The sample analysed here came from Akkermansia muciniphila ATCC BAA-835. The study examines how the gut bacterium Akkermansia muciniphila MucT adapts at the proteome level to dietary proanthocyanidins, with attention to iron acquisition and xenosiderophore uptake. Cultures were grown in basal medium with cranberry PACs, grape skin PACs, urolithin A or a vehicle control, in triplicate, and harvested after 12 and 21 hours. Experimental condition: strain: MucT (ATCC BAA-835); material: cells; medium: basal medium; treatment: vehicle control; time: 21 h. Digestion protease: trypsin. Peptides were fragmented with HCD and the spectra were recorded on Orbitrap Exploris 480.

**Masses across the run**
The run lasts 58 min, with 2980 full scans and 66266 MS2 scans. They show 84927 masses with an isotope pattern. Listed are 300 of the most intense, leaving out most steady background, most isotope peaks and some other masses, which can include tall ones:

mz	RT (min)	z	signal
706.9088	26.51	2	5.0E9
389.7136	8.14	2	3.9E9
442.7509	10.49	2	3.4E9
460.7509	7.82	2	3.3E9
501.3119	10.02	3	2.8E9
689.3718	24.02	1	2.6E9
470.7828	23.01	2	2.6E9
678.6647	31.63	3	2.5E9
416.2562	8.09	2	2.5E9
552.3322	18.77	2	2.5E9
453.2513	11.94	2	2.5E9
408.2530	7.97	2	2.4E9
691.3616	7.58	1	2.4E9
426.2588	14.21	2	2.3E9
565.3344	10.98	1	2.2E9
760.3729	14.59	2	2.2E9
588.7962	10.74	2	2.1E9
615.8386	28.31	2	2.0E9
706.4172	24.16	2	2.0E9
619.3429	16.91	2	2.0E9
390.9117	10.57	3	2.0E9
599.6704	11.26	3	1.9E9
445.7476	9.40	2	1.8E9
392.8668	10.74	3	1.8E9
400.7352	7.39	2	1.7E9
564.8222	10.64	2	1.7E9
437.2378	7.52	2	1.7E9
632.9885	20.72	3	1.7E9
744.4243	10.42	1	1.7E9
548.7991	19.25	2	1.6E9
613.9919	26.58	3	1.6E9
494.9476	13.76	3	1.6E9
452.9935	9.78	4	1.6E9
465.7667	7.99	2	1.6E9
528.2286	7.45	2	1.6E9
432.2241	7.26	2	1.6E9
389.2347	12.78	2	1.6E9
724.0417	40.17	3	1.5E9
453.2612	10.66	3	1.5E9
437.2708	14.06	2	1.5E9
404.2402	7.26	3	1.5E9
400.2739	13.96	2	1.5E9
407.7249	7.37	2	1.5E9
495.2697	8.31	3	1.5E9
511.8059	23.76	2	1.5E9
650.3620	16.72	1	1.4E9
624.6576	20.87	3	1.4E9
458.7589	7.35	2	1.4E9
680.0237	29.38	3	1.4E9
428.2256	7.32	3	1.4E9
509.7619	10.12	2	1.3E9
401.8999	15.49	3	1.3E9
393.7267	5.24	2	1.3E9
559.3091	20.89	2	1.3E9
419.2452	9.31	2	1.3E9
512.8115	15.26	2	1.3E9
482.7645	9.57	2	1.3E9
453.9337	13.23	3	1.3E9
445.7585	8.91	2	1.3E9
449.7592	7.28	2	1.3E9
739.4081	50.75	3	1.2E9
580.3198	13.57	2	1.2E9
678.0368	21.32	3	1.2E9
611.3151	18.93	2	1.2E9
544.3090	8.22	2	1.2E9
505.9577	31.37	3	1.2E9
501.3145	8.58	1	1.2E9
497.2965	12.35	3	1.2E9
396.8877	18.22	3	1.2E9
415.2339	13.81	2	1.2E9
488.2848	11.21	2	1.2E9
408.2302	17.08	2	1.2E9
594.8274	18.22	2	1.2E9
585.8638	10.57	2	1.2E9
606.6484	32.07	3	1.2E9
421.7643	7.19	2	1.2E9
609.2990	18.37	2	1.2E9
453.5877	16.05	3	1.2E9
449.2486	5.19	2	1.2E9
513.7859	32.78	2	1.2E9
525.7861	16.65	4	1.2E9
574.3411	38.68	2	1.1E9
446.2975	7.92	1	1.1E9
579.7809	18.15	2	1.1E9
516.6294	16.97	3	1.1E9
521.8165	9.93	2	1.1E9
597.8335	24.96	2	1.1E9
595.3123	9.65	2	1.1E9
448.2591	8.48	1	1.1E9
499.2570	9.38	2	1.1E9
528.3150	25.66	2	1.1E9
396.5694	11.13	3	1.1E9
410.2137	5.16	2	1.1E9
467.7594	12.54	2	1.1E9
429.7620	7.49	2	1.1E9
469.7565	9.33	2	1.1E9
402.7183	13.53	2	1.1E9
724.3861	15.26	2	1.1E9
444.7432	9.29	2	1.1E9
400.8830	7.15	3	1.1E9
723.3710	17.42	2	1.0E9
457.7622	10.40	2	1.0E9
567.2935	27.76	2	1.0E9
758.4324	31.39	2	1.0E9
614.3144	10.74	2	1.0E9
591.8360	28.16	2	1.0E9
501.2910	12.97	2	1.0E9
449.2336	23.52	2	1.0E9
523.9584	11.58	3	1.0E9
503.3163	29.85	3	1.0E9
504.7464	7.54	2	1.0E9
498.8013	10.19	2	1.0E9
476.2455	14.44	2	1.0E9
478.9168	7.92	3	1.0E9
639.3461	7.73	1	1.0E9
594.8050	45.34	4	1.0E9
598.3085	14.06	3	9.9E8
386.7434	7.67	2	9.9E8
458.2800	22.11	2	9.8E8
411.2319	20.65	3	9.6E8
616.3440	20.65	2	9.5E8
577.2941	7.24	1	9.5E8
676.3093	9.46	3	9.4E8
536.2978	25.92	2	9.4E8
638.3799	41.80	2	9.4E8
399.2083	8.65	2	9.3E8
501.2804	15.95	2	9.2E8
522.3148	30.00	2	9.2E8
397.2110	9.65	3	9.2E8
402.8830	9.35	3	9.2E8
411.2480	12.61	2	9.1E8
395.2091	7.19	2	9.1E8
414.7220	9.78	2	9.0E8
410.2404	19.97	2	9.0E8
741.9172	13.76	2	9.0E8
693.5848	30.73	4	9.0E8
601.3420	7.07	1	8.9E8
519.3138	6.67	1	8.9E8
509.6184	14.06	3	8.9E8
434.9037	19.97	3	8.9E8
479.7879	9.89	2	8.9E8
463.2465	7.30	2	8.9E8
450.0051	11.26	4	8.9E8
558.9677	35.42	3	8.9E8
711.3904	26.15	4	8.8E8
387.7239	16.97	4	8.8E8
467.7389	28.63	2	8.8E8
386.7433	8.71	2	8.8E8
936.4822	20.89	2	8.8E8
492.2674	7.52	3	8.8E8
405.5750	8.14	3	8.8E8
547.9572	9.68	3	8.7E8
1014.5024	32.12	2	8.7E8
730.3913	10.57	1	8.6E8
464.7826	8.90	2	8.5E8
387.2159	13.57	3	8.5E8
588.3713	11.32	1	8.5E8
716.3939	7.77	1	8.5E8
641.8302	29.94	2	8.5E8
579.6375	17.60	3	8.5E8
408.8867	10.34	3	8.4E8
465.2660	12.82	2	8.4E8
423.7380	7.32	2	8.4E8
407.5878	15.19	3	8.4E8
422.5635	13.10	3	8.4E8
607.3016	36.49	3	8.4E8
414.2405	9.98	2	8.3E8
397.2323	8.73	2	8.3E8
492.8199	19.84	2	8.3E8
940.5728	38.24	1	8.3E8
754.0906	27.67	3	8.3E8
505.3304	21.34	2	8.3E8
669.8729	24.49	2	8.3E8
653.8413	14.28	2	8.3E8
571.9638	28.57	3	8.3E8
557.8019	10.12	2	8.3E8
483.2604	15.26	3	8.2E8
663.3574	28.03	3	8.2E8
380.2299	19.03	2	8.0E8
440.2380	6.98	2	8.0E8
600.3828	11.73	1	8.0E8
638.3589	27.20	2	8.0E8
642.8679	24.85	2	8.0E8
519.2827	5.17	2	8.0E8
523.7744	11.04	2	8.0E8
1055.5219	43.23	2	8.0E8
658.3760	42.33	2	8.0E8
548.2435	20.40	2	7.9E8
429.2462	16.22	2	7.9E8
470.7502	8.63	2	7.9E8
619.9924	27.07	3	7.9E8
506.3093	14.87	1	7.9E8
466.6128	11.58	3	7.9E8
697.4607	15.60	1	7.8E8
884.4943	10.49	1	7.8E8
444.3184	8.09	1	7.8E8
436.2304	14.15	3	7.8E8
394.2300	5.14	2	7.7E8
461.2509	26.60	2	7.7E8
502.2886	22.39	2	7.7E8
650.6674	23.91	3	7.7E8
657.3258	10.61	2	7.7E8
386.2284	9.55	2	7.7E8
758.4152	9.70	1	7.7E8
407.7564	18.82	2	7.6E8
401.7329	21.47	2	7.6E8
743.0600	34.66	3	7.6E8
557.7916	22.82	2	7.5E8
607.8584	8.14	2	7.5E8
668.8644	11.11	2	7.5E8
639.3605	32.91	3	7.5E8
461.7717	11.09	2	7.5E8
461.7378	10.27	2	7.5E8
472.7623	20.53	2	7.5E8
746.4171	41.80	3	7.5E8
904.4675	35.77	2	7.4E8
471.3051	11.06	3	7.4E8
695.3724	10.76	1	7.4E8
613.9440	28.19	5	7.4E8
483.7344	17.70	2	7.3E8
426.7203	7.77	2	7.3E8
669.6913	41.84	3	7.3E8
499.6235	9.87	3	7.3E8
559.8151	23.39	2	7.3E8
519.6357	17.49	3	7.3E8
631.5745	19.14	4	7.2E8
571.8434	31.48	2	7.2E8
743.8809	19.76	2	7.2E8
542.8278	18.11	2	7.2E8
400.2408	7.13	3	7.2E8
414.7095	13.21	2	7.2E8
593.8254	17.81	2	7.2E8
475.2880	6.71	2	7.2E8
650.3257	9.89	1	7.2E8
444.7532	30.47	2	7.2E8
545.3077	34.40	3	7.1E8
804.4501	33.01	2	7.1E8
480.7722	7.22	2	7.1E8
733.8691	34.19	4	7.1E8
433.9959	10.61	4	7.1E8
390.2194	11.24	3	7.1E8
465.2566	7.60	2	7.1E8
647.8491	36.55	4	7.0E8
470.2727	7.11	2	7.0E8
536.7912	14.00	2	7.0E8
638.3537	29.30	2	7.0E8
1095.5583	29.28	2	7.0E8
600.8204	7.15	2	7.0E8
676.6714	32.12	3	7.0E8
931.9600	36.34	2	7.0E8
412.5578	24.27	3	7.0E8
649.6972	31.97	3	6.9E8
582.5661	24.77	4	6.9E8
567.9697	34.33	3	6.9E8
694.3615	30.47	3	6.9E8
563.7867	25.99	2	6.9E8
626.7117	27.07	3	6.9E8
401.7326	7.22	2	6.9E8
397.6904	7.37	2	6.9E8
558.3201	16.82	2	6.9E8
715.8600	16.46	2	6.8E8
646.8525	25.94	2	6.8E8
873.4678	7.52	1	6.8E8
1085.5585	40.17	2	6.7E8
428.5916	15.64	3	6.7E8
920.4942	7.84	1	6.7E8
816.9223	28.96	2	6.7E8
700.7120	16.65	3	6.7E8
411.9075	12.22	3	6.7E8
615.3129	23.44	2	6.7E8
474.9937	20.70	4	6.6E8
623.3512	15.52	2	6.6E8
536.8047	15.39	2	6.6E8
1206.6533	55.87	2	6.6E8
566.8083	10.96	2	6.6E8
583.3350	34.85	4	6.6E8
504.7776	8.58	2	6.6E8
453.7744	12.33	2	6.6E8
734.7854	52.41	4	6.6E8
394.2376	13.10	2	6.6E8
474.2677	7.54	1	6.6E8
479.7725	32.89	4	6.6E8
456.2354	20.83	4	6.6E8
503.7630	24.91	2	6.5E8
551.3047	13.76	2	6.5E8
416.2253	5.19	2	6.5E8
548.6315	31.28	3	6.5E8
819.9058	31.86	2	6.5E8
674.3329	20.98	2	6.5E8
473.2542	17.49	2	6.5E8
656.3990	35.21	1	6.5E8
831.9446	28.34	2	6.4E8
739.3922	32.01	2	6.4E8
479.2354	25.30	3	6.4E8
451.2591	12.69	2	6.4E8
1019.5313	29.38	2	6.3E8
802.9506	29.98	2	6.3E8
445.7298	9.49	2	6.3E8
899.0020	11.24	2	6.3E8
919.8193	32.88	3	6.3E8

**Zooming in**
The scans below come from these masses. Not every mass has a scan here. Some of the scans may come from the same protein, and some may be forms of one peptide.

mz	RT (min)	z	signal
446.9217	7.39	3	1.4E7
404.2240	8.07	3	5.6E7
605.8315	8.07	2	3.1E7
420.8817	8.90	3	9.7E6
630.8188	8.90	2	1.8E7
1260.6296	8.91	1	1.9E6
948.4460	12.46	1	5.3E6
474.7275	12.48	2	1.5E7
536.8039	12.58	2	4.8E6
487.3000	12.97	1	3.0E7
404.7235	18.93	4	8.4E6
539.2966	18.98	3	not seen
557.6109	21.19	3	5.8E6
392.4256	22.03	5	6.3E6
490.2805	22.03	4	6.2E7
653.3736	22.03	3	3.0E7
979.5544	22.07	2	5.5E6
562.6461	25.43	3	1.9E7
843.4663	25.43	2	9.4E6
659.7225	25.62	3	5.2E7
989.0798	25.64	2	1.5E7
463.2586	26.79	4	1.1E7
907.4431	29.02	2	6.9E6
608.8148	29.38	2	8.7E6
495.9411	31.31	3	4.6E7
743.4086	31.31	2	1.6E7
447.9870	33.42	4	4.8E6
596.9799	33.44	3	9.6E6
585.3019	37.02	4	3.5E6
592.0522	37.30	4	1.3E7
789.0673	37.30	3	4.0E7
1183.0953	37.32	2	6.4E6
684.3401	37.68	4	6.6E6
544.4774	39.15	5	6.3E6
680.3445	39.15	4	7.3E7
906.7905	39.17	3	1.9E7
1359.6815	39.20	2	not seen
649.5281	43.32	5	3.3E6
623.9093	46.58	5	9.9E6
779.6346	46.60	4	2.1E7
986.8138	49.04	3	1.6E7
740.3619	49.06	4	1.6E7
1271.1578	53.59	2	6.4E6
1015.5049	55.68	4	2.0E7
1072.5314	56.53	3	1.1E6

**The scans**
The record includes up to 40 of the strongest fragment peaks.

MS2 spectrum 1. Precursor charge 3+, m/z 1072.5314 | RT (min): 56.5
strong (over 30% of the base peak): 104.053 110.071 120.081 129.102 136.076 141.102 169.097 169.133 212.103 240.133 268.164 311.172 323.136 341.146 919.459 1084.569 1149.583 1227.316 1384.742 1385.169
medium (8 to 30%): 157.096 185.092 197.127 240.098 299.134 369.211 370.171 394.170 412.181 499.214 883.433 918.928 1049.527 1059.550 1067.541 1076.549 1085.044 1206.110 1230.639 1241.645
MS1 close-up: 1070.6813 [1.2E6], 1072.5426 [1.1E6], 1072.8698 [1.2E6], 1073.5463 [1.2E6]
Identified fragments: y16++ (883.43), b8 (919.46), imm(M) (104.05), imm(F) (120.08), imm(Y) (136.08)
Suggested sequence: LAYTPMELEAFLAPLTDAGVDIFDCSTRR
Conf.: tentative
From: 12-oxophytodienoate reductase (CXT95_09850, A0AAX0WIR2), if the peptide is right

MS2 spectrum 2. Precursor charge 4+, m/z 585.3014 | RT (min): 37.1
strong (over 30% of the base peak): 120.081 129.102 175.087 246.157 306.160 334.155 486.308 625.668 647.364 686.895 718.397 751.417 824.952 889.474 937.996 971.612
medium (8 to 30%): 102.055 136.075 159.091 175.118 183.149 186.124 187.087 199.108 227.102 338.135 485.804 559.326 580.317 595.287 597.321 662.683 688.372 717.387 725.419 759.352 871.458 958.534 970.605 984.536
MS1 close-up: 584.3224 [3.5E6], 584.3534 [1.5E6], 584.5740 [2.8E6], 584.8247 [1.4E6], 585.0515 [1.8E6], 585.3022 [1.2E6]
Identified fragments: y5 (647.36), y6 (718.40), y12++ (686.90), y13++ (751.42), y14++ (824.95), y15++ (889.47), y16++ (938.00), y16+++ (625.67), b2 (334.16), y1-H2O (129.10), a2 (306.16), int(EP-CO) (199.11), int(EP) (227.10), imm(E) (102.06), imm(F) (120.08), imm(W) (159.09)
Suggested sequence: FWEPEFEGTRLNLAGWTRK isolated at M+1
Conf.: fairly confident
From: a variant or close relative of 12-oxophytodienoate reductase (CXT95_09850, A0AAX0WIR2)

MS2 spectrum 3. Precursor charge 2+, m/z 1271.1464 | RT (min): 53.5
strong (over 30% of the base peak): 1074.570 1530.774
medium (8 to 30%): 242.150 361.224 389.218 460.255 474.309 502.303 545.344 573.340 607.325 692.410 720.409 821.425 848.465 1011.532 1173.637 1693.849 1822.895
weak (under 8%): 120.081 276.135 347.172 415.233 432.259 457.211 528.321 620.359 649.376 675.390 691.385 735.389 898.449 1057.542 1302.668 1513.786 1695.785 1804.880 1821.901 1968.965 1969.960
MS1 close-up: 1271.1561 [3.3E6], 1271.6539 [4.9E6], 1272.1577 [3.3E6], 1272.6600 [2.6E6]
Identified fragments: y7 (821.43), y10 (1074.57), y11 (1173.64), y14 (1530.77), y15 (1693.85), y16 (1821.90), y17 (1968.97), b3 (242.15), b4 (389.22), b5 (502.30), b6 (573.34), b7 (720.41), b8 (848.47), b9 (1011.53), y10-NH3 (1057.54), y16-NH3 (1804.88), a4 (361.22), a5 (474.31), a6 (545.34), a7 (692.41), int(FQ) (276.14), int(AFQ) (347.17), int(PMEV) (457.21), int(LAFQ) (460.26), imm(F) (120.08), y16 13C (1822.90), y17 13C (1969.96)
Suggested sequence: AGLFLAFQYPMEVPGVSNANFLR
Conf.: fairly confident
From: FeS assembly ATPase SufC (Amuc_0487, B2UNV5)

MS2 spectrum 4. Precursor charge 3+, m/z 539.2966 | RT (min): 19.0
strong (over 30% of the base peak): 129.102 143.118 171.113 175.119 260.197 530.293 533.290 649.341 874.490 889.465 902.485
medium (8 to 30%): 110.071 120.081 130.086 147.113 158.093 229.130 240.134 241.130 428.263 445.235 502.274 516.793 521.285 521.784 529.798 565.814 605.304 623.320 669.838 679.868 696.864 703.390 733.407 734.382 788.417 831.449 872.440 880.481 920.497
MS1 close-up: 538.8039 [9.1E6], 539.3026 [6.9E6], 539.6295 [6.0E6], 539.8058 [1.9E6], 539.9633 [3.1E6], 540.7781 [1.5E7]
Identified fragments: y1 (147.11), y2 (260.20), y6 (733.41), y7 (880.48), y9++ (565.81), y11++ (679.87), b5 (623.32), y1-H2O (129.10), y1-NH3 (130.09), b2-H2O (240.13), b5-H2O (605.30), b11-H2O++ (669.84), parent-H2O+++ (533.29), imm(H) (110.07), imm(F) (120.08)
Suggested sequence: EKDIHLFTKEDLK
Conf.: confident
From: 12-oxophytodienoate reductase (CXT95_09850, A0AAX0WIR2)

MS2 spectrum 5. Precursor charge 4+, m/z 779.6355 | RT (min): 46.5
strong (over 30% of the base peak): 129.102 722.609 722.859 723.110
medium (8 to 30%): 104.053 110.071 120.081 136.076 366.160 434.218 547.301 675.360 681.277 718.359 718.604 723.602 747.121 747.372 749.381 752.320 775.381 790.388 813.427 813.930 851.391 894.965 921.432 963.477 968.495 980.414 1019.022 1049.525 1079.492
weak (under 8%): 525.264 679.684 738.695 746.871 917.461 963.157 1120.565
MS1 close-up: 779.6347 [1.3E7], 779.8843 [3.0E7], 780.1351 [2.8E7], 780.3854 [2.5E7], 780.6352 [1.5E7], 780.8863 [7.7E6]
Identified fragments: y4 (434.22), y5 (547.30), y6 (675.36), y7 (790.39), y8 (921.43), y9 (1049.53), y9++ (525.26), y10 (1120.57), y13++ (749.38), y14++ (813.43), y15++ (894.97), y16++ (968.50), y17++ (1019.02), y17+++ (679.68), y24+++ (917.46), y25+++ (963.16), y25++++ (722.61), y26++++ (746.87), b3 (366.16), b6 (681.28), b9 (980.41), b10 (1079.49), b15-H2O++ (851.39), parent-NH3++++ (775.38), imm(M) (104.05), imm(H) (110.07), imm(F) (120.08), imm(Y) (136.08), y25++++ 13C (722.86), y25++++ 13C2 (723.11), y26++++ 13C (747.12), y26++++ 13C2 (747.37), y14++ 13C (813.93)
Suggested sequence: MPHGEELDAVTFYKTLYAKMDQLGMAR
Conf.: confident
From: FeS assembly ATPase SufC (Amuc_0487, B2UNV5)

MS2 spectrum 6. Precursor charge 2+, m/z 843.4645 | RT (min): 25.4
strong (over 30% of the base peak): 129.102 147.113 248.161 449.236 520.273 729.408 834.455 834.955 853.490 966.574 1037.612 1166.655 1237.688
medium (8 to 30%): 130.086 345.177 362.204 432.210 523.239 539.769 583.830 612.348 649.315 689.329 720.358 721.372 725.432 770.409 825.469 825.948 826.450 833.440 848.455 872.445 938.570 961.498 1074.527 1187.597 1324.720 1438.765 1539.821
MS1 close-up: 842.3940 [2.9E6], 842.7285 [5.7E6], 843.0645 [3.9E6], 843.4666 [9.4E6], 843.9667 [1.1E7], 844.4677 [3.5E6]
Identified fragments: y1 (147.11), y2 (248.16), y3 (362.20), y4 (449.24), y5 (520.27), y6 (649.32), y7 (720.36), y8 (833.44), y9 (961.50), y13++ (729.41), b5 (612.35), b6 (725.43), b7 (853.49), b8 (966.57), b9 (1037.61), b10 (1166.66), b10++ (583.83), b11 (1237.69), b12 (1324.72), b13 (1438.77), b14 (1539.82), b14++ (770.41), y1-H2O (129.10), y1-NH3 (130.09), y3-NH3 (345.18), y4-NH3 (432.21), parent-H2O++ (834.46), parent-NH3++ (834.96)
Suggested sequence: LDINRIQLAEASNTK
Conf.: confident
From: Uncharacterized protein (Amuc_0919, B2UQL6)

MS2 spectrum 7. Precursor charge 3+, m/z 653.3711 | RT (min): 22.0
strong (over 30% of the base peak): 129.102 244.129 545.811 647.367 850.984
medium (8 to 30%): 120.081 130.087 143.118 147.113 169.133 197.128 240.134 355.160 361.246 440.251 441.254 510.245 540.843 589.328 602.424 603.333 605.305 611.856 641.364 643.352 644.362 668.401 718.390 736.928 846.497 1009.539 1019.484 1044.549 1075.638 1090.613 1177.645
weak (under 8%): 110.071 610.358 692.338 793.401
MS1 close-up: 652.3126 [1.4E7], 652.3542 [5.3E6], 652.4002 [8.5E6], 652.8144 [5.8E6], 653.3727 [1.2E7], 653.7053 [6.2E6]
Against scan 4, the neutral mass is about 342.22 Da heavier. Recurring here: scan 4's y1. Moved by the same mass, divided by the ion's charge: that scan's y2 to 602.42 (y5 here), y6 to 1075.64 (y9 here), y9++ to 736.93 (y12++ here), y11++ to 850.98 (y14++ here).
Identified fragments: y1 (147.11), y3 (361.25), y5 (602.42), y7 (846.50), y9 (1075.64), y10++ (611.86), y11++ (668.40), y12++ (736.93), y14++ (850.98), y15+++ (610.36), y1-H2O (129.10), y1-NH3 (130.09), b2-H2O (240.13), b3-H2O (355.16), b5-H2O (605.31), b6-H2O (718.39), parent-H2O+++ (647.37), int(KD) (244.13), imm(H) (110.07), imm(F) (120.08)
Suggested sequence: EKDIHLFTKEDLKTLK
Conf.: confident
From: 12-oxophytodienoate reductase (CXT95_09850, A0AAX0WIR2)

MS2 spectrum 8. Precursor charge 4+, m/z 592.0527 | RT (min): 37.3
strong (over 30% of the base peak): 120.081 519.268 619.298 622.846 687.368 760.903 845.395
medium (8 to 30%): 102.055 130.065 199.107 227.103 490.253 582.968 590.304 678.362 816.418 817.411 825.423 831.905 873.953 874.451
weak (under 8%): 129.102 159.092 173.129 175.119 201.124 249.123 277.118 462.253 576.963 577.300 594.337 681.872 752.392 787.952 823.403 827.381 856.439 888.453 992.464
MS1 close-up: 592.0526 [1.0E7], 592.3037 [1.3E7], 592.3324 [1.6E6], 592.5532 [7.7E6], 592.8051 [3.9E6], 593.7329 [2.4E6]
Identified fragments: y1 (175.12), y4 (519.27), y5 (590.30), y10++ (594.34), y11++ (622.85), y12++ (687.37), y13++ (760.90), y14++ (825.42), y15++ (873.95), y15+++ (582.97), b3 (490.25), b4 (619.30), b6 (845.40), b7 (992.46), b13++ (831.91), b14++ (888.45), y12-H2O++ (678.36), y13-NH3++ (752.39), y14-H2O++ (816.42), b6-H2O (827.38), int(EP-CO) (199.11), int(EP) (227.10), int(EF-CO) (249.12), int(EF) (277.12), imm(E) (102.06), imm(F) (120.08), imm(W) (159.09), y15++ 13C (874.45)
Suggested sequence: RFWEPEFEGTRLNLAGWTR
Conf.: confident
From: a variant or close relative of 12-oxophytodienoate reductase (CXT95_09850, A0AAX0WIR2)

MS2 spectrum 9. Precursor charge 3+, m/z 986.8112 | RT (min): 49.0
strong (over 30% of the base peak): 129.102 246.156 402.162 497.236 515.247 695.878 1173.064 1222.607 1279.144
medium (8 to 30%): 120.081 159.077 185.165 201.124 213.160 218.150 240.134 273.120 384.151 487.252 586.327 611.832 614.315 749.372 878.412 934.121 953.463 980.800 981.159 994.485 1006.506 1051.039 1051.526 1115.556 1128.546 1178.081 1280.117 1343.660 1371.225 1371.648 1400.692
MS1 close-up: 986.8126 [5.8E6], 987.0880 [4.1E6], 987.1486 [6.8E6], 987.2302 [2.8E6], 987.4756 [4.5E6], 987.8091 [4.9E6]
Identified fragments: y2 (218.15), y7 (749.37), y8 (878.41), y9 (1006.51), y17++ (994.49), y18++ (1051.04), y19++ (1115.56), y20++ (1173.06), y21++ (1222.61), y22++ (1279.14), y25+++ (934.12), b2 (159.08), b4 (273.12), b5 (402.16), b6 (515.25), b7 (614.32), b13 (1343.66), y2-NH3 (201.12), b5-H2O (384.15), b6-H2O (497.24), b10-H2O (953.46), a6 (487.25), parent-H2O+++ (980.80), int(LV-CO) (185.17), int(LV) (213.16), imm(F) (120.08)
Suggested sequence: TGGGELVDELESRGYEFLKETETAEKA
Conf.: confident
From: FeS assembly ATPase SufC (Amuc_0487, B2UNV5)

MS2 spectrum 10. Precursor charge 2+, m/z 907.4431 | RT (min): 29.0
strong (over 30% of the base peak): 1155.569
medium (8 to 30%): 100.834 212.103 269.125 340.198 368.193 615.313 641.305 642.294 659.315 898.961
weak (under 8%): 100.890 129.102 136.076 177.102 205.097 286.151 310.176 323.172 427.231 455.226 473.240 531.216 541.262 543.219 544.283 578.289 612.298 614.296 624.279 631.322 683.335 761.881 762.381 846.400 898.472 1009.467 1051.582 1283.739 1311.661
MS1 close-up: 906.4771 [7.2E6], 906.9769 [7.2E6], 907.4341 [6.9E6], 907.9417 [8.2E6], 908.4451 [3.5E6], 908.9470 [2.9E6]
Identified fragments: y2 (310.18), y3 (473.24), y5 (615.31), y10 (1155.57), y10++ (578.29), y12 (1311.66), y14++ (761.88), b2 (205.10), b7 (659.32), y1-H2O (129.10), y3-H2O (455.23), b6-NH3 (543.22), b7-H2O (641.31), b7-NH3 (642.29), a2 (177.10), a7 (631.32), int(PN) (212.10), int(PNG) (269.13), int(PNGV) (368.19), int(PTDQV) (541.26), int(PTDQVA) (612.30), imm(Y) (136.08), y14++ 13C (762.38)
Suggested sequence: GFSPNGVPTDQVAAYYK
Conf.: confident
From: 12-oxophytodienoate reductase (CXT95_09850, A0AAX0WIR2)

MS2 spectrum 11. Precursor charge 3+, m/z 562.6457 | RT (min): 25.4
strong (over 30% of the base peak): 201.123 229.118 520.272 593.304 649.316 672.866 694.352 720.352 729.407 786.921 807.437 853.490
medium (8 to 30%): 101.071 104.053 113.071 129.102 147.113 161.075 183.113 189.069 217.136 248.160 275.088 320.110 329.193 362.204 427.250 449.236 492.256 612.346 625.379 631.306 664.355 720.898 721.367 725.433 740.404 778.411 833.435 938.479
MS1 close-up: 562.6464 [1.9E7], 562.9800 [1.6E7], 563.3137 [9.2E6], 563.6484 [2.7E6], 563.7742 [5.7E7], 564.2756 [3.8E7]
The same neutral mass as scan 6, in a different charge state and at about the same time. Recurring here: that scan's y2, y3, y4, y5, y6, y7, y8 and y13++.
Identified fragments: y1 (147.11), y2 (248.16), y3 (362.20), y4 (449.24), y5 (520.27), y6 (649.32), y7 (720.35), y8 (833.44), y12++ (672.87), y13++ (729.41), y14++ (786.92), b2 (229.12), b5 (612.35), b6 (725.43), b7 (853.49), b7++ (427.25), y1-H2O (129.10), y6-H2O (631.31), y12-NH3++ (664.36), y13-NH3++ (720.90), y14-NH3++ (778.41), a2 (201.12), imm(Q) (101.07)
Suggested sequence: LDINRIQLAEASNTK
Conf.: confident
From: Uncharacterized protein (Amuc_0919, B2UQL6)

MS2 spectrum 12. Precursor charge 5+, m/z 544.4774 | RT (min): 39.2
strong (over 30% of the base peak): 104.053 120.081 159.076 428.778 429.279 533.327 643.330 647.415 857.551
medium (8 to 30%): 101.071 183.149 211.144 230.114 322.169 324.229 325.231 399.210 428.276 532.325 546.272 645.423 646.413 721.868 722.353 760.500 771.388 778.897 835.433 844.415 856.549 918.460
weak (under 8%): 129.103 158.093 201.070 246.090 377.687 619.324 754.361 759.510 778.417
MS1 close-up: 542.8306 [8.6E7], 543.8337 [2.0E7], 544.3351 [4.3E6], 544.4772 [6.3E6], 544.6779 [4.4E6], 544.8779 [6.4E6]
Identified fragments: y3 (399.21), y4 (546.27), y5 (643.33), y5++ (322.17), y6 (771.39), y7 (918.46), b2 (246.09), b14++ (844.42), y1-NH3 (158.09), y6-NH3 (754.36), y6-NH3++ (377.69), imm(Q) (101.07), imm(M) (104.05), imm(F) (120.08)
Suggested sequence: MNAQDELKIRDMEILFQPFHSR
Conf.: fairly confident
From: 12-oxophytodienoate reductase (CXT95_09850, A0AAX0WIR2)

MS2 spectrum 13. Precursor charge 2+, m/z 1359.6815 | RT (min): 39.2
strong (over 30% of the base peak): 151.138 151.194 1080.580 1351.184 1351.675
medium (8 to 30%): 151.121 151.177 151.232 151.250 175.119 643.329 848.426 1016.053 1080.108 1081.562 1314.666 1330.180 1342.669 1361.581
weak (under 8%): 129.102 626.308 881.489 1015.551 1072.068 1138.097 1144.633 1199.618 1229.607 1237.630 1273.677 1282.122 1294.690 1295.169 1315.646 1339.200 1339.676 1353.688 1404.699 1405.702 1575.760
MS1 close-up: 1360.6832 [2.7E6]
Identified fragments: y1 (175.12), y5 (643.33), y9 (1144.63), y10 (1273.68), y11 (1404.70), y16++ (1015.55), b10 (1199.62), b11 (1314.67), y5-NH3 (626.31), parent-NH3++ (1351.18), parent-NH3++ 13C (1351.68), y11 13C (1405.70)
Suggested sequence: MNAQDELKIRDMEILFQPFHSR
Conf.: fairly confident
From: 12-oxophytodienoate reductase (CXT95_09850, A0AAX0WIR2)

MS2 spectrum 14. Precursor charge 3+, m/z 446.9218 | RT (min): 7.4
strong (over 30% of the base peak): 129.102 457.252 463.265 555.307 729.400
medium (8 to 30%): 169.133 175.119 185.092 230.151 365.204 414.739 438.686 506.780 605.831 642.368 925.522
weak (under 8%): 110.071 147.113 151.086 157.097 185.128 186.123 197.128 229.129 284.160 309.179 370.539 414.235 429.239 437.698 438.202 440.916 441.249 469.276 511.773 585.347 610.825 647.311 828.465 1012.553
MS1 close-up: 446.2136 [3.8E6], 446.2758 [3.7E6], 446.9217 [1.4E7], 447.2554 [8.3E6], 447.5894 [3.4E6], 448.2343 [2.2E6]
Identified fragments: y1 (175.12), y4 (457.25), y4++ (229.13), y5 (585.35), y6 (642.37), y7 (729.40), y7++ (365.20), y8 (828.47), y8++ (414.74), y9 (925.52), y9++ (463.27), y10 (1012.55), y10++ (506.78), y11++ (555.31), y11+++ (370.54), y12++ (605.83), b2 (230.15), b4 (414.24), parent-H2O+++ (440.92), parent-NH3+++ (441.25), int(PS-CO) (157.10), int(PV-CO) (169.13), int(PS) (185.09), int(GK) (186.12), int(PV) (197.13), int(SPV) (284.16), int(PVSGK) (469.28)
Suggested sequence: KTPSPVSGKPNAR
Conf.: confident
From: Uncharacterized protein (Amuc_0919, B2UQL6)

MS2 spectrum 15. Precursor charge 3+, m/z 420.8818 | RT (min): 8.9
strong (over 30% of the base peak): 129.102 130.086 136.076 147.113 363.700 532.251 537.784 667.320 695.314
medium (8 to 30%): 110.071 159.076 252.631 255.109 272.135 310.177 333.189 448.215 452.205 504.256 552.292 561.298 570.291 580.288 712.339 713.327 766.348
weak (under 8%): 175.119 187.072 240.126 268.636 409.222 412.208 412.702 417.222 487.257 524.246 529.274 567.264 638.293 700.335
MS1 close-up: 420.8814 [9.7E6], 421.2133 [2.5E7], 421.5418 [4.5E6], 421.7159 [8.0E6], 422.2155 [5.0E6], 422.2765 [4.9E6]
Identified fragments: y1 (175.12), y3 (333.19), y4 (448.22), y5 (561.30), y8++ (487.26), y9++ (537.78), b2 (187.07), b6 (700.34), y9-NH3++ (529.27), a2 (159.08)
Suggested sequence: DATRQQLDSAR
Conf.: fairly confident
From: Uncharacterized protein (Amuc_0919, B2UQL6)

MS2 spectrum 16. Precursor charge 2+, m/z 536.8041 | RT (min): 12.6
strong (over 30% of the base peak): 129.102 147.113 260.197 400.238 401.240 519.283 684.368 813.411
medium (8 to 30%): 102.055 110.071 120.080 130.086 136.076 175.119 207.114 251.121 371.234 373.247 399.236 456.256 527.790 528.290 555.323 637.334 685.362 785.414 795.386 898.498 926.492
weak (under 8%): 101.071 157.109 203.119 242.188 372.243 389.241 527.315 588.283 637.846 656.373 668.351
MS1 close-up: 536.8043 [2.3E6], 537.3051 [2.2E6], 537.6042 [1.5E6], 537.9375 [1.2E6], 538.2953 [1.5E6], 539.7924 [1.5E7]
Identified fragments: y1 (147.11), y2 (260.20), y3 (389.24), b4 (456.26), b5 (555.32), b6 (684.37), b7 (813.41), b8 (926.49), y1-H2O (129.10), y1-NH3 (130.09), y2-H2O (242.19), a6 (656.37), a7 (785.41), a8 (898.50), parent-NH3++ (528.29), imm(E) (102.06)
Suggested sequence: RVAEVEELK
Conf.: confident
From: Uncharacterized protein (Amuc_0919, B2UQL6)

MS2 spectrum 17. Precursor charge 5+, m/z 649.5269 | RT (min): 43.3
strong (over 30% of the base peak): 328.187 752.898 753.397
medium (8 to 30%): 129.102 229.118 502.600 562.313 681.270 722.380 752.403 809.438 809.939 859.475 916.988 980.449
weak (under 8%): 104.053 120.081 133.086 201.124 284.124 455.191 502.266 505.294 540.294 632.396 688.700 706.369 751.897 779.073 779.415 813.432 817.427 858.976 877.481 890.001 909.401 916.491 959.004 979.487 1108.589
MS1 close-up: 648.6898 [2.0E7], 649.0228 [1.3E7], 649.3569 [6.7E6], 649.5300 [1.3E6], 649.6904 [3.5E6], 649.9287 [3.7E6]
Relative to scan 5, this peptide measures about 128.09 Da heavier. Recurring here: scan 5's b6. Shifted by that mass, divided by the ion's charge: scan 5's y4 to 562.31 (y5 here), y13++ to 813.43 (y14++ here), y14++ to 877.48 (y15++ here), y15++ to 959.00 (y16++ here), y17+++ to 722.38 (y18+++ here).
Identified fragments: y4 (505.29), y5 (562.31), y12++ (706.37), y14++ (813.43), y15++ (877.48), y16++ (959.00), y17+++ (688.70), y18+++ (722.38), y20+++ (779.07), y21+++ (817.43), b6 (681.27), b8++ (455.19), y1-H2O (129.10), imm(M) (104.05), imm(F) (120.08)
Suggested sequence: MPHGEELDAVTFYKTLYAKMDQLGMARK
Conf.: fairly confident
From: FeS assembly ATPase SufC (Amuc_0487, B2UNV5)

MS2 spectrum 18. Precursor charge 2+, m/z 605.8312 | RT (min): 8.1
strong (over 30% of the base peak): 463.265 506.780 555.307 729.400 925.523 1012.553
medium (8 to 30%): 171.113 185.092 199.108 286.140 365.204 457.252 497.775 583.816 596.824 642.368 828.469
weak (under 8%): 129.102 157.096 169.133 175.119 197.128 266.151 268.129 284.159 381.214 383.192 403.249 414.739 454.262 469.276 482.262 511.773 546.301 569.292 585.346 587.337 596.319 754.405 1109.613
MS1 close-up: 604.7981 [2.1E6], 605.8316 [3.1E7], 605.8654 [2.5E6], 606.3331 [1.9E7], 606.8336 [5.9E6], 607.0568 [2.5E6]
Relative to scan 14, this peptide measures about 128.10 Da lighter. Recurring here: scan 14's y7++, y8, y8++, y9, y9++, y10, y10++ and y11++. Moved by the same mass: that scan's b4 to 286.14 (b3 here).
Identified fragments: y1 (175.12), y4 (457.25), y5 (585.35), y6 (642.37), y7 (729.40), y7++ (365.20), y8 (828.47), y8++ (414.74), y9 (925.52), y9++ (463.27), y10 (1012.55), y10++ (506.78), y11 (1109.61), y11++ (555.31), b2 (199.11), b3 (286.14), b4 (383.19), b5 (482.26), b6 (569.29), b8 (754.41), y9-H2O++ (454.26), y10-H2O++ (497.78), y11-H2O++ (546.30), b3-H2O (268.13), a2 (171.11), parent-H2O++ (596.82), int(PS-CO) (157.10), int(PV-CO) (169.13), int(PS) (185.09), int(PV) (197.13), int(SPV-H2O) (266.15), int(SPV) (284.16), int(PSPV) (381.21), int(PVSGK) (469.28)
Suggested sequence: TPSPVSGKPNAR
Conf.: confident
From: Uncharacterized protein (Amuc_0919, B2UQL6)

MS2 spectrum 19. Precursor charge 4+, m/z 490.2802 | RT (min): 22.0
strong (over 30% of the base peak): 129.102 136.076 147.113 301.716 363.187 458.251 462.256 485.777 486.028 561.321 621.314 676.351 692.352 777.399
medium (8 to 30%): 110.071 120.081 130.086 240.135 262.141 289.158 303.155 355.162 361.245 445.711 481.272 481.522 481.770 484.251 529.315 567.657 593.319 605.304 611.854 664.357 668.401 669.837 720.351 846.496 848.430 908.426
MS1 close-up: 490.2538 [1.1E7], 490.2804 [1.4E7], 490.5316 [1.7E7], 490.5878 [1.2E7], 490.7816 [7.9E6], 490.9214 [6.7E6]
The same neutral mass as scan 7, in a different charge state and at about the same time. Recurring here: scan 7's y1, y3, y7, y10++ and y11++.
Identified fragments: y1 (147.11), y3 (361.25), y5++ (301.72), y7 (846.50), y10++ (611.85), y11++ (668.40), y13+++ (529.32), y14+++ (567.66), y1-H2O (129.10), y1-NH3 (130.09), b2-H2O (240.14), b3-H2O (355.16), b5-H2O (605.30), b5-H2O++ (303.16), b8-NH3++ (484.25), b11-H2O++ (669.84), parent-H2O++++ (485.78), parent-NH3++++ (486.03), imm(H) (110.07), imm(F) (120.08)
Suggested sequence: EKDIHLFTKEDLKTLK
Conf.: confident
From: 12-oxophytodienoate reductase (CXT95_09850, A0AAX0WIR2)
Probably co-isolated: RFPGYATDVVTDK, 3+, precursor 490.25. Ions: y2 (262.14), y3 (363.19), b4 (458.25), y4 (462.26), y5 (561.32), b5 (621.31), y6 (676.35), b6 (692.35), y7 (777.40), b8 (908.43)

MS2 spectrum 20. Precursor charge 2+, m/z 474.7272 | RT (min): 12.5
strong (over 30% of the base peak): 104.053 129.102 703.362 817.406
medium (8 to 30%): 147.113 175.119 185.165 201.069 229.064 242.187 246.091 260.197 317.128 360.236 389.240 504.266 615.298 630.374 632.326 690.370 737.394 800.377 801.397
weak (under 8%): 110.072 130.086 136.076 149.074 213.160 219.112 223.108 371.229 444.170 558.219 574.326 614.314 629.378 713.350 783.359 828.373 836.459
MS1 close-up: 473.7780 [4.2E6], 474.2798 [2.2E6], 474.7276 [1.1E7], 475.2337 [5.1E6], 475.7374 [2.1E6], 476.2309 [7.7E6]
Identified fragments: y1 (147.11), y2 (260.20), y3 (389.24), y4 (504.27), y5 (632.33), y6 (703.36), y7 (817.41), b2 (246.09), b3 (317.13), y1-H2O (129.10), y1-NH3 (130.09), y2-H2O (242.19), y3-H2O (371.23), y5-H2O (614.31), y5-NH3 (615.30), y7-NH3 (800.38), b2-NH3 (229.06), int(AQDE) (444.17), imm(M) (104.05)
Suggested sequence: MNAQDELK
Conf.: confident
From: 12-oxophytodienoate reductase (CXT95_09850, A0AAX0WIR2)

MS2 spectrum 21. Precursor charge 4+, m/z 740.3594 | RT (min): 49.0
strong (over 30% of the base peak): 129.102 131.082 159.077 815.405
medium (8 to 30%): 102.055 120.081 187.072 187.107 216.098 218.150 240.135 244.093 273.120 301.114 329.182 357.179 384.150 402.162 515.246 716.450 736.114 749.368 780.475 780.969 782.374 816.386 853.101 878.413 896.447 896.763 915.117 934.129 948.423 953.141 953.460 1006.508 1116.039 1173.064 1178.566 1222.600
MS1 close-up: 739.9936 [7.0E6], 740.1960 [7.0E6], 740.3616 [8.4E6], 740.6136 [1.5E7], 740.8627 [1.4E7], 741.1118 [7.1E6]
The same neutral mass as scan 9, in a different charge state and at about the same time. The peaks in common include that scan's b6, y2, y7, y8, y9, y20++, y21++ and y25+++.
Identified fragments: y2 (218.15), y7 (749.37), y8 (878.41), y9 (1006.51), y20++ (1173.06), y21++ (1222.60), y21+++ (815.41), y22+++ (853.10), y24+++ (915.12), y25+++ (934.13), y26+++ (953.14), b2 (159.08), b3 (216.10), b4 (273.12), b5 (402.16), b6 (515.25), b15++ (782.37), y3-H2O (329.18), b5-H2O (384.15), b10-H2O (953.46), a2 (131.08), parent-NH3++++ (736.11), int(GE) (187.07), int(GGE) (244.09), int(GGGE) (301.11), int(GGEL) (357.18), imm(E) (102.06), imm(F) (120.08)
Suggested sequence: TGGGELVDELESRGYEFLKETETAEKA
Conf.: fairly confident
From: FeS assembly ATPase SufC (Amuc_0487, B2UNV5)

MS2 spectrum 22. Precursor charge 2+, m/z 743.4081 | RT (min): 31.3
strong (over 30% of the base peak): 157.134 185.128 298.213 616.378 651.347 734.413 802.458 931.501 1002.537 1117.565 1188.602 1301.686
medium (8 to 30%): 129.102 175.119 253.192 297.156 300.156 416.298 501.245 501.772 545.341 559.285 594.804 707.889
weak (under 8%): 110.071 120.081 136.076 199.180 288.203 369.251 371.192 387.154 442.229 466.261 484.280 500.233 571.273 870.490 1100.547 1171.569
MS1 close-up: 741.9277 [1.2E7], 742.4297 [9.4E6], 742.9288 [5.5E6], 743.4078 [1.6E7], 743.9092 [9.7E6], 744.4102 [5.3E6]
Identified fragments: y1 (175.12), y2 (288.20), y3 (416.30), y4 (545.34), y5 (616.38), y6 (802.46), y7 (931.50), y8 (1002.54), y8++ (501.77), y9 (1117.57), y9++ (559.29), y10 (1188.60), y10++ (594.80), y11 (1301.69), y11++ (651.35), y12++ (707.89), b2 (185.13), b3 (298.21), b4 (369.25), b5 (484.28), y9-NH3 (1100.55), y10-NH3 (1171.57), a2 (157.13), int(LAD) (300.16), int(LADA) (371.19), int(ADAE) (387.15)
Suggested sequence: ALLADAEWAEKIR
Conf.: confident
From: 12-oxophytodienoate reductase (CXT95_09850, A0AAX0WIR2)

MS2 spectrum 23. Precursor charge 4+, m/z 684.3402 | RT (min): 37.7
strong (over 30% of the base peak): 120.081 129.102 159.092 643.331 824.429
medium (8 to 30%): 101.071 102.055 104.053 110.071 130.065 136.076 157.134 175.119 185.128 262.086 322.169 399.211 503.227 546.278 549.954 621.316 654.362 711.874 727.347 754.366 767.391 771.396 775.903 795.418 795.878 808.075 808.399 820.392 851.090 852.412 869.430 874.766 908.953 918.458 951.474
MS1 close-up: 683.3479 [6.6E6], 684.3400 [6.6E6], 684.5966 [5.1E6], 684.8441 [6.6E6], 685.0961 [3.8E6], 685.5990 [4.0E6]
Against scan 12, this peptide measures about 15.98 Da heavier. Recurring here: scan 12's y3, y4, y5, y5++, y6 and y7. Moved by the same mass, divided by the ion's charge: that scan's b14++ to 852.41.
Identified fragments: y1 (175.12), y3 (399.21), y4 (546.28), y5 (643.33), y5++ (322.17), y6 (771.40), y7 (918.46), b2 (262.09), b14++ (852.41), b15++ (908.95), y6-NH3 (754.37), imm(Q) (101.07), imm(E) (102.06), imm(M) (104.05), imm(H) (110.07), imm(F) (120.08)
Suggested sequence: M[Oxidation]NAQDELKIRDMEILFQPFHSR
Conf.: fairly confident
From: 12-oxophytodienoate reductase (CXT95_09850, A0AAX0WIR2)

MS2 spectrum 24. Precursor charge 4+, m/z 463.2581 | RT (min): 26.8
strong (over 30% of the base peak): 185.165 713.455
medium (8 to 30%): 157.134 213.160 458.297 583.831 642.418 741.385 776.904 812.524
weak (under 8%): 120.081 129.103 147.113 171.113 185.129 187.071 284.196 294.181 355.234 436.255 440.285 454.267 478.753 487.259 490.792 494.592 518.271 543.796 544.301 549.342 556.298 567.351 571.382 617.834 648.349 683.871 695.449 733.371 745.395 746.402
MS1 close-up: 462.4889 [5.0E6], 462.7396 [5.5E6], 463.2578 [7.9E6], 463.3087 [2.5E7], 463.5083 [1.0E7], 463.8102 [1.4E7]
Against scan 22, the neutral mass is about 364.20 Da heavier. Shared peaks include scan 22's b2. Moved by the same mass, divided by the ion's charge: scan 22's y8++ to 683.87 (y11++ here), y9++ to 741.39 (y12++ here), y10++ to 776.90 (y13++ here).
Identified fragments: y8++ (490.79), y9++ (583.83), y10++ (648.35), y11++ (683.87), y12++ (741.39), y12+++ (494.59), y13++ (776.90), y13+++ (518.27), b2 (185.13), a2 (157.13)
Suggested sequence: ALLADAEWAEKIRHAR
Conf.: fairly confident
From: 12-oxophytodienoate reductase (CXT95_09850, A0AAX0WIR2)

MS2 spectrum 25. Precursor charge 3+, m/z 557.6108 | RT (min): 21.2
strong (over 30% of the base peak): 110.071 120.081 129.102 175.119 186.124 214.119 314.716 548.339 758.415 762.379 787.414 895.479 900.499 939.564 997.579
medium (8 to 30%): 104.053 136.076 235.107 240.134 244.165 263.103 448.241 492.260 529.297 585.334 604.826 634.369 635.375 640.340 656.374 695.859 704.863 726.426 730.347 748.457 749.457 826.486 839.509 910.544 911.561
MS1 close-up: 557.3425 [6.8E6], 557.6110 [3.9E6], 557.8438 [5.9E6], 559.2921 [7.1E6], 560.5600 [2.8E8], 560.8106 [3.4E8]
Identified fragments: y1 (175.12), y6 (758.42), y7 (895.48), y7++ (448.24), y10++ (604.83), y11++ (640.34), y12++ (704.86), y13++ (762.38), b2 (263.10), y12-H2O++ (695.86), a2 (235.11), imm(H) (110.07), imm(F) (120.08)
Suggested sequence: FDEAAELHEQQVVR
Conf.: confident
From: Uncharacterized protein (Amuc_0919, B2UQL6)

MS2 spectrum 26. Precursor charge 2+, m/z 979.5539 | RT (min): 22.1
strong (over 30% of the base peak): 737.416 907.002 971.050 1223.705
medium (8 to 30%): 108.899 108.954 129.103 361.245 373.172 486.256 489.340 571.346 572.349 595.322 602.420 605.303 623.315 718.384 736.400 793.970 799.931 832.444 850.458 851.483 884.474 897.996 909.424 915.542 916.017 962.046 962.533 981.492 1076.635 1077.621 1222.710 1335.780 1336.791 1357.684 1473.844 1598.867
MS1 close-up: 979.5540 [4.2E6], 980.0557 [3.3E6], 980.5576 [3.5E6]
Compared with scan 4, this peptide measures about 342.23 Da heavier. Shared peaks include that scan's b5. Shifted by that mass: that scan's y1 to 489.34 (y4 here), y2 to 602.42 (y5 here), y7 to 1222.71 (y10 here).
Identified fragments: y3 (361.25), y4 (489.34), y5 (602.42), y10 (1222.71), y11 (1335.78), b3 (373.17), b4 (486.26), b5 (623.32), b6 (736.40), y1-H2O (129.10), b5-H2O (605.30), b6-H2O (718.38), a5 (595.32)
Suggested sequence: EKDIHLFTKEDLKTLK
Conf.: fairly confident
From: 12-oxophytodienoate reductase (CXT95_09850, A0AAX0WIR2)

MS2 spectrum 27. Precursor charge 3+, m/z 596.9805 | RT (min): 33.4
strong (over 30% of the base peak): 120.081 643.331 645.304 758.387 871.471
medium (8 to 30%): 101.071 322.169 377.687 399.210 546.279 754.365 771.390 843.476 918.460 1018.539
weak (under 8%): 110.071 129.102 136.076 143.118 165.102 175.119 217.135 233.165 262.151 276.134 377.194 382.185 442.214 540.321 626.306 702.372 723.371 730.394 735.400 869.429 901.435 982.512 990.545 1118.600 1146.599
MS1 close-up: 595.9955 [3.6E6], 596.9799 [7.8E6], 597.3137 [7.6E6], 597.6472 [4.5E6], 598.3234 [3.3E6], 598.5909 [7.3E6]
Relative to scan 12, this peptide measures about 929.43 Da lighter. Recurring here: scan 12's y3, y4, y5, y5++, y6 and y7.
Identified fragments: y1 (175.12), y2 (262.15), y3 (399.21), y4 (546.28), y5 (643.33), y5++ (322.17), y6 (771.39), y7 (918.46), b5 (645.30), b6 (758.39), b7 (871.47), b8 (1018.54), b9 (1146.60), y3-NH3 (382.19), y5-NH3 (626.31), y6-NH3 (754.37), y6-H2O++ (377.19), y6-NH3++ (377.69), y7-NH3 (901.44), a6 (730.39), a7 (843.48), a8 (990.55), a9 (1118.60), int(FQ) (276.13), imm(Q) (101.07), imm(H) (110.07), imm(F) (120.08)
Suggested sequence: IRDMEILFQPFHSR
Conf.: confident
From: 12-oxophytodienoate reductase (CXT95_09850, A0AAX0WIR2)

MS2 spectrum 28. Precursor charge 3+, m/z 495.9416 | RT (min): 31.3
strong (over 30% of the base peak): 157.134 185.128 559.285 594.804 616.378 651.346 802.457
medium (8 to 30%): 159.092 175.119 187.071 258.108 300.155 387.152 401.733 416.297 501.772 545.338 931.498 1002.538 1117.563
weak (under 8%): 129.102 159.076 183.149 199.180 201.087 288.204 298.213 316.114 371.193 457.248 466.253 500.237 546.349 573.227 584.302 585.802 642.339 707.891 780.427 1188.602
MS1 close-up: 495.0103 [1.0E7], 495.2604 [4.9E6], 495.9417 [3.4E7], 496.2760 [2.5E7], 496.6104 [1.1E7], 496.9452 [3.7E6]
The same neutral mass as scan 22, in a different charge state and at about the same time. Shared peaks include scan 22's y8, y8++, y9, y9++, y10, y10++, y11++ and y12++.
Identified fragments: y1 (175.12), y2 (288.20), y3 (416.30), y4 (545.34), y5 (616.38), y6 (802.46), y6++ (401.73), y7 (931.50), y7++ (466.25), y8 (1002.54), y8++ (501.77), y9 (1117.56), y9++ (559.29), y10 (1188.60), y10++ (594.80), y11++ (651.35), y12++ (707.89), b2 (185.13), b3 (298.21), y7-H2O++ (457.25), y10-H2O++ (585.80), y11-H2O++ (642.34), a2 (157.13), int(AD-CO) (159.08), int(AD) (187.07), int(AE) (201.09), int(ADA) (258.11), int(LAD) (300.16), int(DAE) (316.11), int(LADA) (371.19), int(ADAE) (387.15), imm(W) (159.09)
Suggested sequence: ALLADAEWAEKIR
Conf.: confident
From: 12-oxophytodienoate reductase (CXT95_09850, A0AAX0WIR2)

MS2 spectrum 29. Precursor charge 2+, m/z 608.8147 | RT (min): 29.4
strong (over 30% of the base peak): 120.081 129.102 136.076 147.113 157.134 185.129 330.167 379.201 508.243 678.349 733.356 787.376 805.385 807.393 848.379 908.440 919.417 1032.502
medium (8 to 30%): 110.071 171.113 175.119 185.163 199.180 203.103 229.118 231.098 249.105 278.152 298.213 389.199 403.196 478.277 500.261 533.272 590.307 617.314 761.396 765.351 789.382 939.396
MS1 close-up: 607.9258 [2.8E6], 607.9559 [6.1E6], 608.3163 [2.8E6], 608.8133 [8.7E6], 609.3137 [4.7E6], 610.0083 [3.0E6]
Compared with scan 22, this peptide measures about 269.19 Da lighter. The peaks in common include that scan's b2 and b3. Shifted by that mass: that scan's y3 to 147.11 (y1 here), y6 to 533.27 (y4 here), y8 to 733.36 (y6 here), y9 to 848.38 (y7 here), y10 to 919.42 (y8 here).
Identified fragments: y1 (147.11), y4 (533.27), y6 (733.36), y7 (848.38), y8 (919.42), y9 (1032.50), b2 (185.13), b3 (298.21), y1-H2O (129.10), y3-NH3 (330.17), y9-NH3++ (508.24), a2 (157.13)
Suggested sequence: ALLADAEWAEK
Conf.: confident
From: 12-oxophytodienoate reductase (CXT95_09850, A0AAX0WIR2)

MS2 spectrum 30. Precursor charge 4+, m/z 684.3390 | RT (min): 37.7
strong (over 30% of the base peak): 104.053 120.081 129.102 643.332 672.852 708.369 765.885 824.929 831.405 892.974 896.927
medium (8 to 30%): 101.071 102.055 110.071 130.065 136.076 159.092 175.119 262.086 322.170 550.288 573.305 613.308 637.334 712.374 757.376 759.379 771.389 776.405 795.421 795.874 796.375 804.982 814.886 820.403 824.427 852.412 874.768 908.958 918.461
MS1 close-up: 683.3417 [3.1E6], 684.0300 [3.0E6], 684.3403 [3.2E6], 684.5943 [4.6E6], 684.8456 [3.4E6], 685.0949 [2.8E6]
Same precursor as scan 23 and at about the same time. The peaks in common include that scan's b2, b14++, b15++, y1, y5, y5++, y6 and y7.
Identified fragments: y1 (175.12), y5 (643.33), y5++ (322.17), y6 (771.39), y7 (918.46), y10++ (637.33), b2 (262.09), b13++ (795.87), b14++ (852.41), b15++ (908.96), imm(Q) (101.07), imm(E) (102.06), imm(M) (104.05), imm(H) (110.07), imm(F) (120.08), b13++ 13C (796.38)
Suggested sequence: M[Oxidation]NAQDELKIRDMEILFQPFHSR
Conf.: fairly confident
From: 12-oxophytodienoate reductase (CXT95_09850, A0AAX0WIR2)

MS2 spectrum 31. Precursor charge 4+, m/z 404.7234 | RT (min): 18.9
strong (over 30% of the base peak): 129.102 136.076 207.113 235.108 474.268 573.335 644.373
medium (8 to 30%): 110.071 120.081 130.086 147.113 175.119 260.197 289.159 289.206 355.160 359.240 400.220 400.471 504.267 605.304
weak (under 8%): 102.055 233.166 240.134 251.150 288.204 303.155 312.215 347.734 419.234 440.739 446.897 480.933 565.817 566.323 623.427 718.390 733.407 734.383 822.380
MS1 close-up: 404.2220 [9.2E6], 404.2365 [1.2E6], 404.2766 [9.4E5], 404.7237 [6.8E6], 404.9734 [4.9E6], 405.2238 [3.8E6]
The same neutral mass as scan 4, in a different charge state and at about the same time. Shared peaks include scan 4's y1, y2, y6 and y9++.
Identified fragments: y1 (147.11), y2 (260.20), y4 (504.27), y6 (733.41), y7++ (440.74), y9++ (565.82), y1-H2O (129.10), y1-NH3 (130.09), b2-H2O (240.13), b3-H2O (355.16), b5-H2O (605.30), b5-H2O++ (303.16), b6-H2O (718.39), a1 (102.06), parent-H2O++++ (400.22), parent-NH3++++ (400.47), imm(H) (110.07), imm(F) (120.08), y9++ 13C (566.32)
Suggested sequence: EKDIHLFTKEDLK
Conf.: confident
From: 12-oxophytodienoate reductase (CXT95_09850, A0AAX0WIR2)
Probably co-isolated: YAVDALR, 2+, precursor 404.22. Ions: y1 (175.12), b2 (235.11), y2 (288.20), y3 (359.24), y4 (474.27), y5 (573.34), y6 (644.37)

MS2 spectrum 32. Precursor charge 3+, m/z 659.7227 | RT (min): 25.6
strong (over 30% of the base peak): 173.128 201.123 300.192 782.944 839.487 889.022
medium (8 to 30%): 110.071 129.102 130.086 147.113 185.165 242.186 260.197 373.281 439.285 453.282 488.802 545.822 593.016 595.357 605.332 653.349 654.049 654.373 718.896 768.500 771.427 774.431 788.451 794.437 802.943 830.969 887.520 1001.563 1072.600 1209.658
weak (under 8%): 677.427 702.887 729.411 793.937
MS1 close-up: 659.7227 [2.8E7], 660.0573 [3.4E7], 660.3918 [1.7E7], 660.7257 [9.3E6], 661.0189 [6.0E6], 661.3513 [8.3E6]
Identified fragments: y1 (147.11), y2 (260.20), y3 (373.28), y7 (788.45), y8 (887.52), y9 (1001.56), y10 (1072.60), y11 (1209.66), y11++ (605.33), y13++ (718.90), y14++ (782.94), y15++ (839.49), y16++ (889.02), y16+++ (593.02), b2 (201.12), b3 (300.19), b7 (768.50), b8++ (453.28), b9++ (488.80), b10++ (545.82), b11++ (595.36), b15++ (802.94), y1-H2O (129.10), y1-NH3 (130.09), y2-H2O (242.19), y7-NH3 (771.43), y14-NH3++ (774.43), y15-NH3++ (830.97), b14-H2O++ (729.41), b15-H2O++ (793.94), a2 (173.13), parent-NH3+++ (654.05), imm(H) (110.07), b15-H2O++ 13C (794.44)
Suggested sequence: SLVIKNLHANVQGTEILK
Conf.: confident
From: FeS assembly ATPase SufC (Amuc_0487, B2UNV5)

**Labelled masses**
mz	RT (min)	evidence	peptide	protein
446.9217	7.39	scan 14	KTPSPVSGKPNAR	Uncharacterized protein (B2UQL6)
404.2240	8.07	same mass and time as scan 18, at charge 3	TPSPVSGKPNAR	Uncharacterized protein (B2UQL6)
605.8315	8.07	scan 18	TPSPVSGKPNAR	Uncharacterized protein (B2UQL6)
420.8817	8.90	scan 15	DATRQQLDSAR	Uncharacterized protein (B2UQL6)
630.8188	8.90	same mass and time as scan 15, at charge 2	DATRQQLDSAR	Uncharacterized protein (B2UQL6)
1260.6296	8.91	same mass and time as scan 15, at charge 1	DATRQQLDSAR	Uncharacterized protein (B2UQL6)
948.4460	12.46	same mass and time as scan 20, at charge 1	MNAQDELK	12-oxophytodienoate reductase (A0AAX0WIR2)
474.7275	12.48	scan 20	MNAQDELK	12-oxophytodienoate reductase (A0AAX0WIR2)
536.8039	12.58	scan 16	RVAEVEELK	Uncharacterized protein (B2UQL6)
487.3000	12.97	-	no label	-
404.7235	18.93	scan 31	EKDIHLFTKEDLK	12-oxophytodienoate reductase (A0AAX0WIR2)
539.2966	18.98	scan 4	EKDIHLFTKEDLK	12-oxophytodienoate reductase (A0AAX0WIR2)
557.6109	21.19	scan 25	FDEAAELHEQQVVR	Uncharacterized protein (B2UQL6)
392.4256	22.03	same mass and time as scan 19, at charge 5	EKDIHLFTKEDLKTLK	12-oxophytodienoate reductase (A0AAX0WIR2)
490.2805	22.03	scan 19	EKDIHLFTKEDLKTLK	12-oxophytodienoate reductase (A0AAX0WIR2)
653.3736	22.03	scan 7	EKDIHLFTKEDLKTLK	12-oxophytodienoate reductase (A0AAX0WIR2)
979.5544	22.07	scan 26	EKDIHLFTKEDLKTLK	12-oxophytodienoate reductase (A0AAX0WIR2)
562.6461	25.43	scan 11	LDINRIQLAEASNTK	Uncharacterized protein (B2UQL6)
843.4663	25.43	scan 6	LDINRIQLAEASNTK	Uncharacterized protein (B2UQL6)
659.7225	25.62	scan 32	SLVIKNLHANVQGTEILK	FeS assembly ATPase SufC (B2UNV5)
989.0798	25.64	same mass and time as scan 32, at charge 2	SLVIKNLHANVQGTEILK	FeS assembly ATPase SufC (B2UNV5)
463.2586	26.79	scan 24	ALLADAEWAEKIRHAR	12-oxophytodienoate reductase (A0AAX0WIR2)
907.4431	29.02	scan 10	GFSPNGVPTDQVAAYYK	12-oxophytodienoate reductase (A0AAX0WIR2)
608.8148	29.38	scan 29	ALLADAEWAEK	12-oxophytodienoate reductase (A0AAX0WIR2)
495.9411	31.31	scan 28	ALLADAEWAEKIR	12-oxophytodienoate reductase (A0AAX0WIR2)
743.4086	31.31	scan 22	ALLADAEWAEKIR	12-oxophytodienoate reductase (A0AAX0WIR2)
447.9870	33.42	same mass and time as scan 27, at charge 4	IRDMEILFQPFHSR	12-oxophytodienoate reductase (A0AAX0WIR2)
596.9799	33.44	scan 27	IRDMEILFQPFHSR	12-oxophytodienoate reductase (A0AAX0WIR2)
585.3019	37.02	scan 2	FWEPEFEGTRLNLAGWTRK isolated at M+1	a variant or close relative of 12-oxophytodienoate reductase (A0AAX0WIR2)
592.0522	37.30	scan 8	RFWEPEFEGTRLNLAGWTR	a variant or close relative of 12-oxophytodienoate reductase (A0AAX0WIR2)
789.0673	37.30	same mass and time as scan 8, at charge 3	RFWEPEFEGTRLNLAGWTR	a variant or close relative of 12-oxophytodienoate reductase (A0AAX0WIR2)
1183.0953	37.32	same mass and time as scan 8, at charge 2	RFWEPEFEGTRLNLAGWTR	a variant or close relative of 12-oxophytodienoate reductase (A0AAX0WIR2)
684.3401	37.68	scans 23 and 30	M[Oxidation]NAQDELKIRDMEILFQPFHSR	12-oxophytodienoate reductase (A0AAX0WIR2)
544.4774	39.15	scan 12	MNAQDELKIRDMEILFQPFHSR	12-oxophytodienoate reductase (A0AAX0WIR2)
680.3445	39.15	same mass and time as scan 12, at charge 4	MNAQDELKIRDMEILFQPFHSR	12-oxophytodienoate reductase (A0AAX0WIR2)
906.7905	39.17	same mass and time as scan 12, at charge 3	MNAQDELKIRDMEILFQPFHSR	12-oxophytodienoate reductase (A0AAX0WIR2)
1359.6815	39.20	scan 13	MNAQDELKIRDMEILFQPFHSR	12-oxophytodienoate reductase (A0AAX0WIR2)
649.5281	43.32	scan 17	MPHGEELDAVTFYKTLYAKMDQLGMARK	FeS assembly ATPase SufC (B2UNV5)
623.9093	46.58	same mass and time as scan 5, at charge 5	MPHGEELDAVTFYKTLYAKMDQLGMAR	FeS assembly ATPase SufC (B2UNV5)
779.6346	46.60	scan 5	MPHGEELDAVTFYKTLYAKMDQLGMAR	FeS assembly ATPase SufC (B2UNV5)
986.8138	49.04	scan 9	TGGGELVDELESRGYEFLKETETAEKA	FeS assembly ATPase SufC (B2UNV5)
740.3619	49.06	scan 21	TGGGELVDELESRGYEFLKETETAEKA	FeS assembly ATPase SufC (B2UNV5)
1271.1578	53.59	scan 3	AGLFLAFQYPMEVPGVSNANFLR	FeS assembly ATPase SufC (B2UNV5)
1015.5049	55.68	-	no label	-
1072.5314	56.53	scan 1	LAYTPMELEAFLAPLTDAGVDIFDCSTRR (uncertain)	12-oxophytodienoate reductase (A0AAX0WIR2), if the peptide is right

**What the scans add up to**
- Scans 2, 4, 7, 8, 10, 12, 13, 19, 20, 22, 23, 24, 26, 27, 28, 29, 30 and 31: 11 peptides of 12-oxophytodienoate reductase (CXT95_09850, A0AAX0WIR2) or of its close relatives. Scan 1 may belong here too.
- Scans 3, 5, 9, 17, 21 and 32: 5 peptides of FeS assembly ATPase SufC (Amuc_0487, B2UNV5). These scans cover residues 2-19, 79-101, 108-135 and 226-252 of its 252 residues.
- Scans 6, 11, 14, 15, 16, 18 and 25: 6 peptides of Uncharacterized protein (Amuc_0919, B2UQL6). These scans cover residues 49-62, 93-105, 121-129, 133-143 and 157-171 of its 338 residues.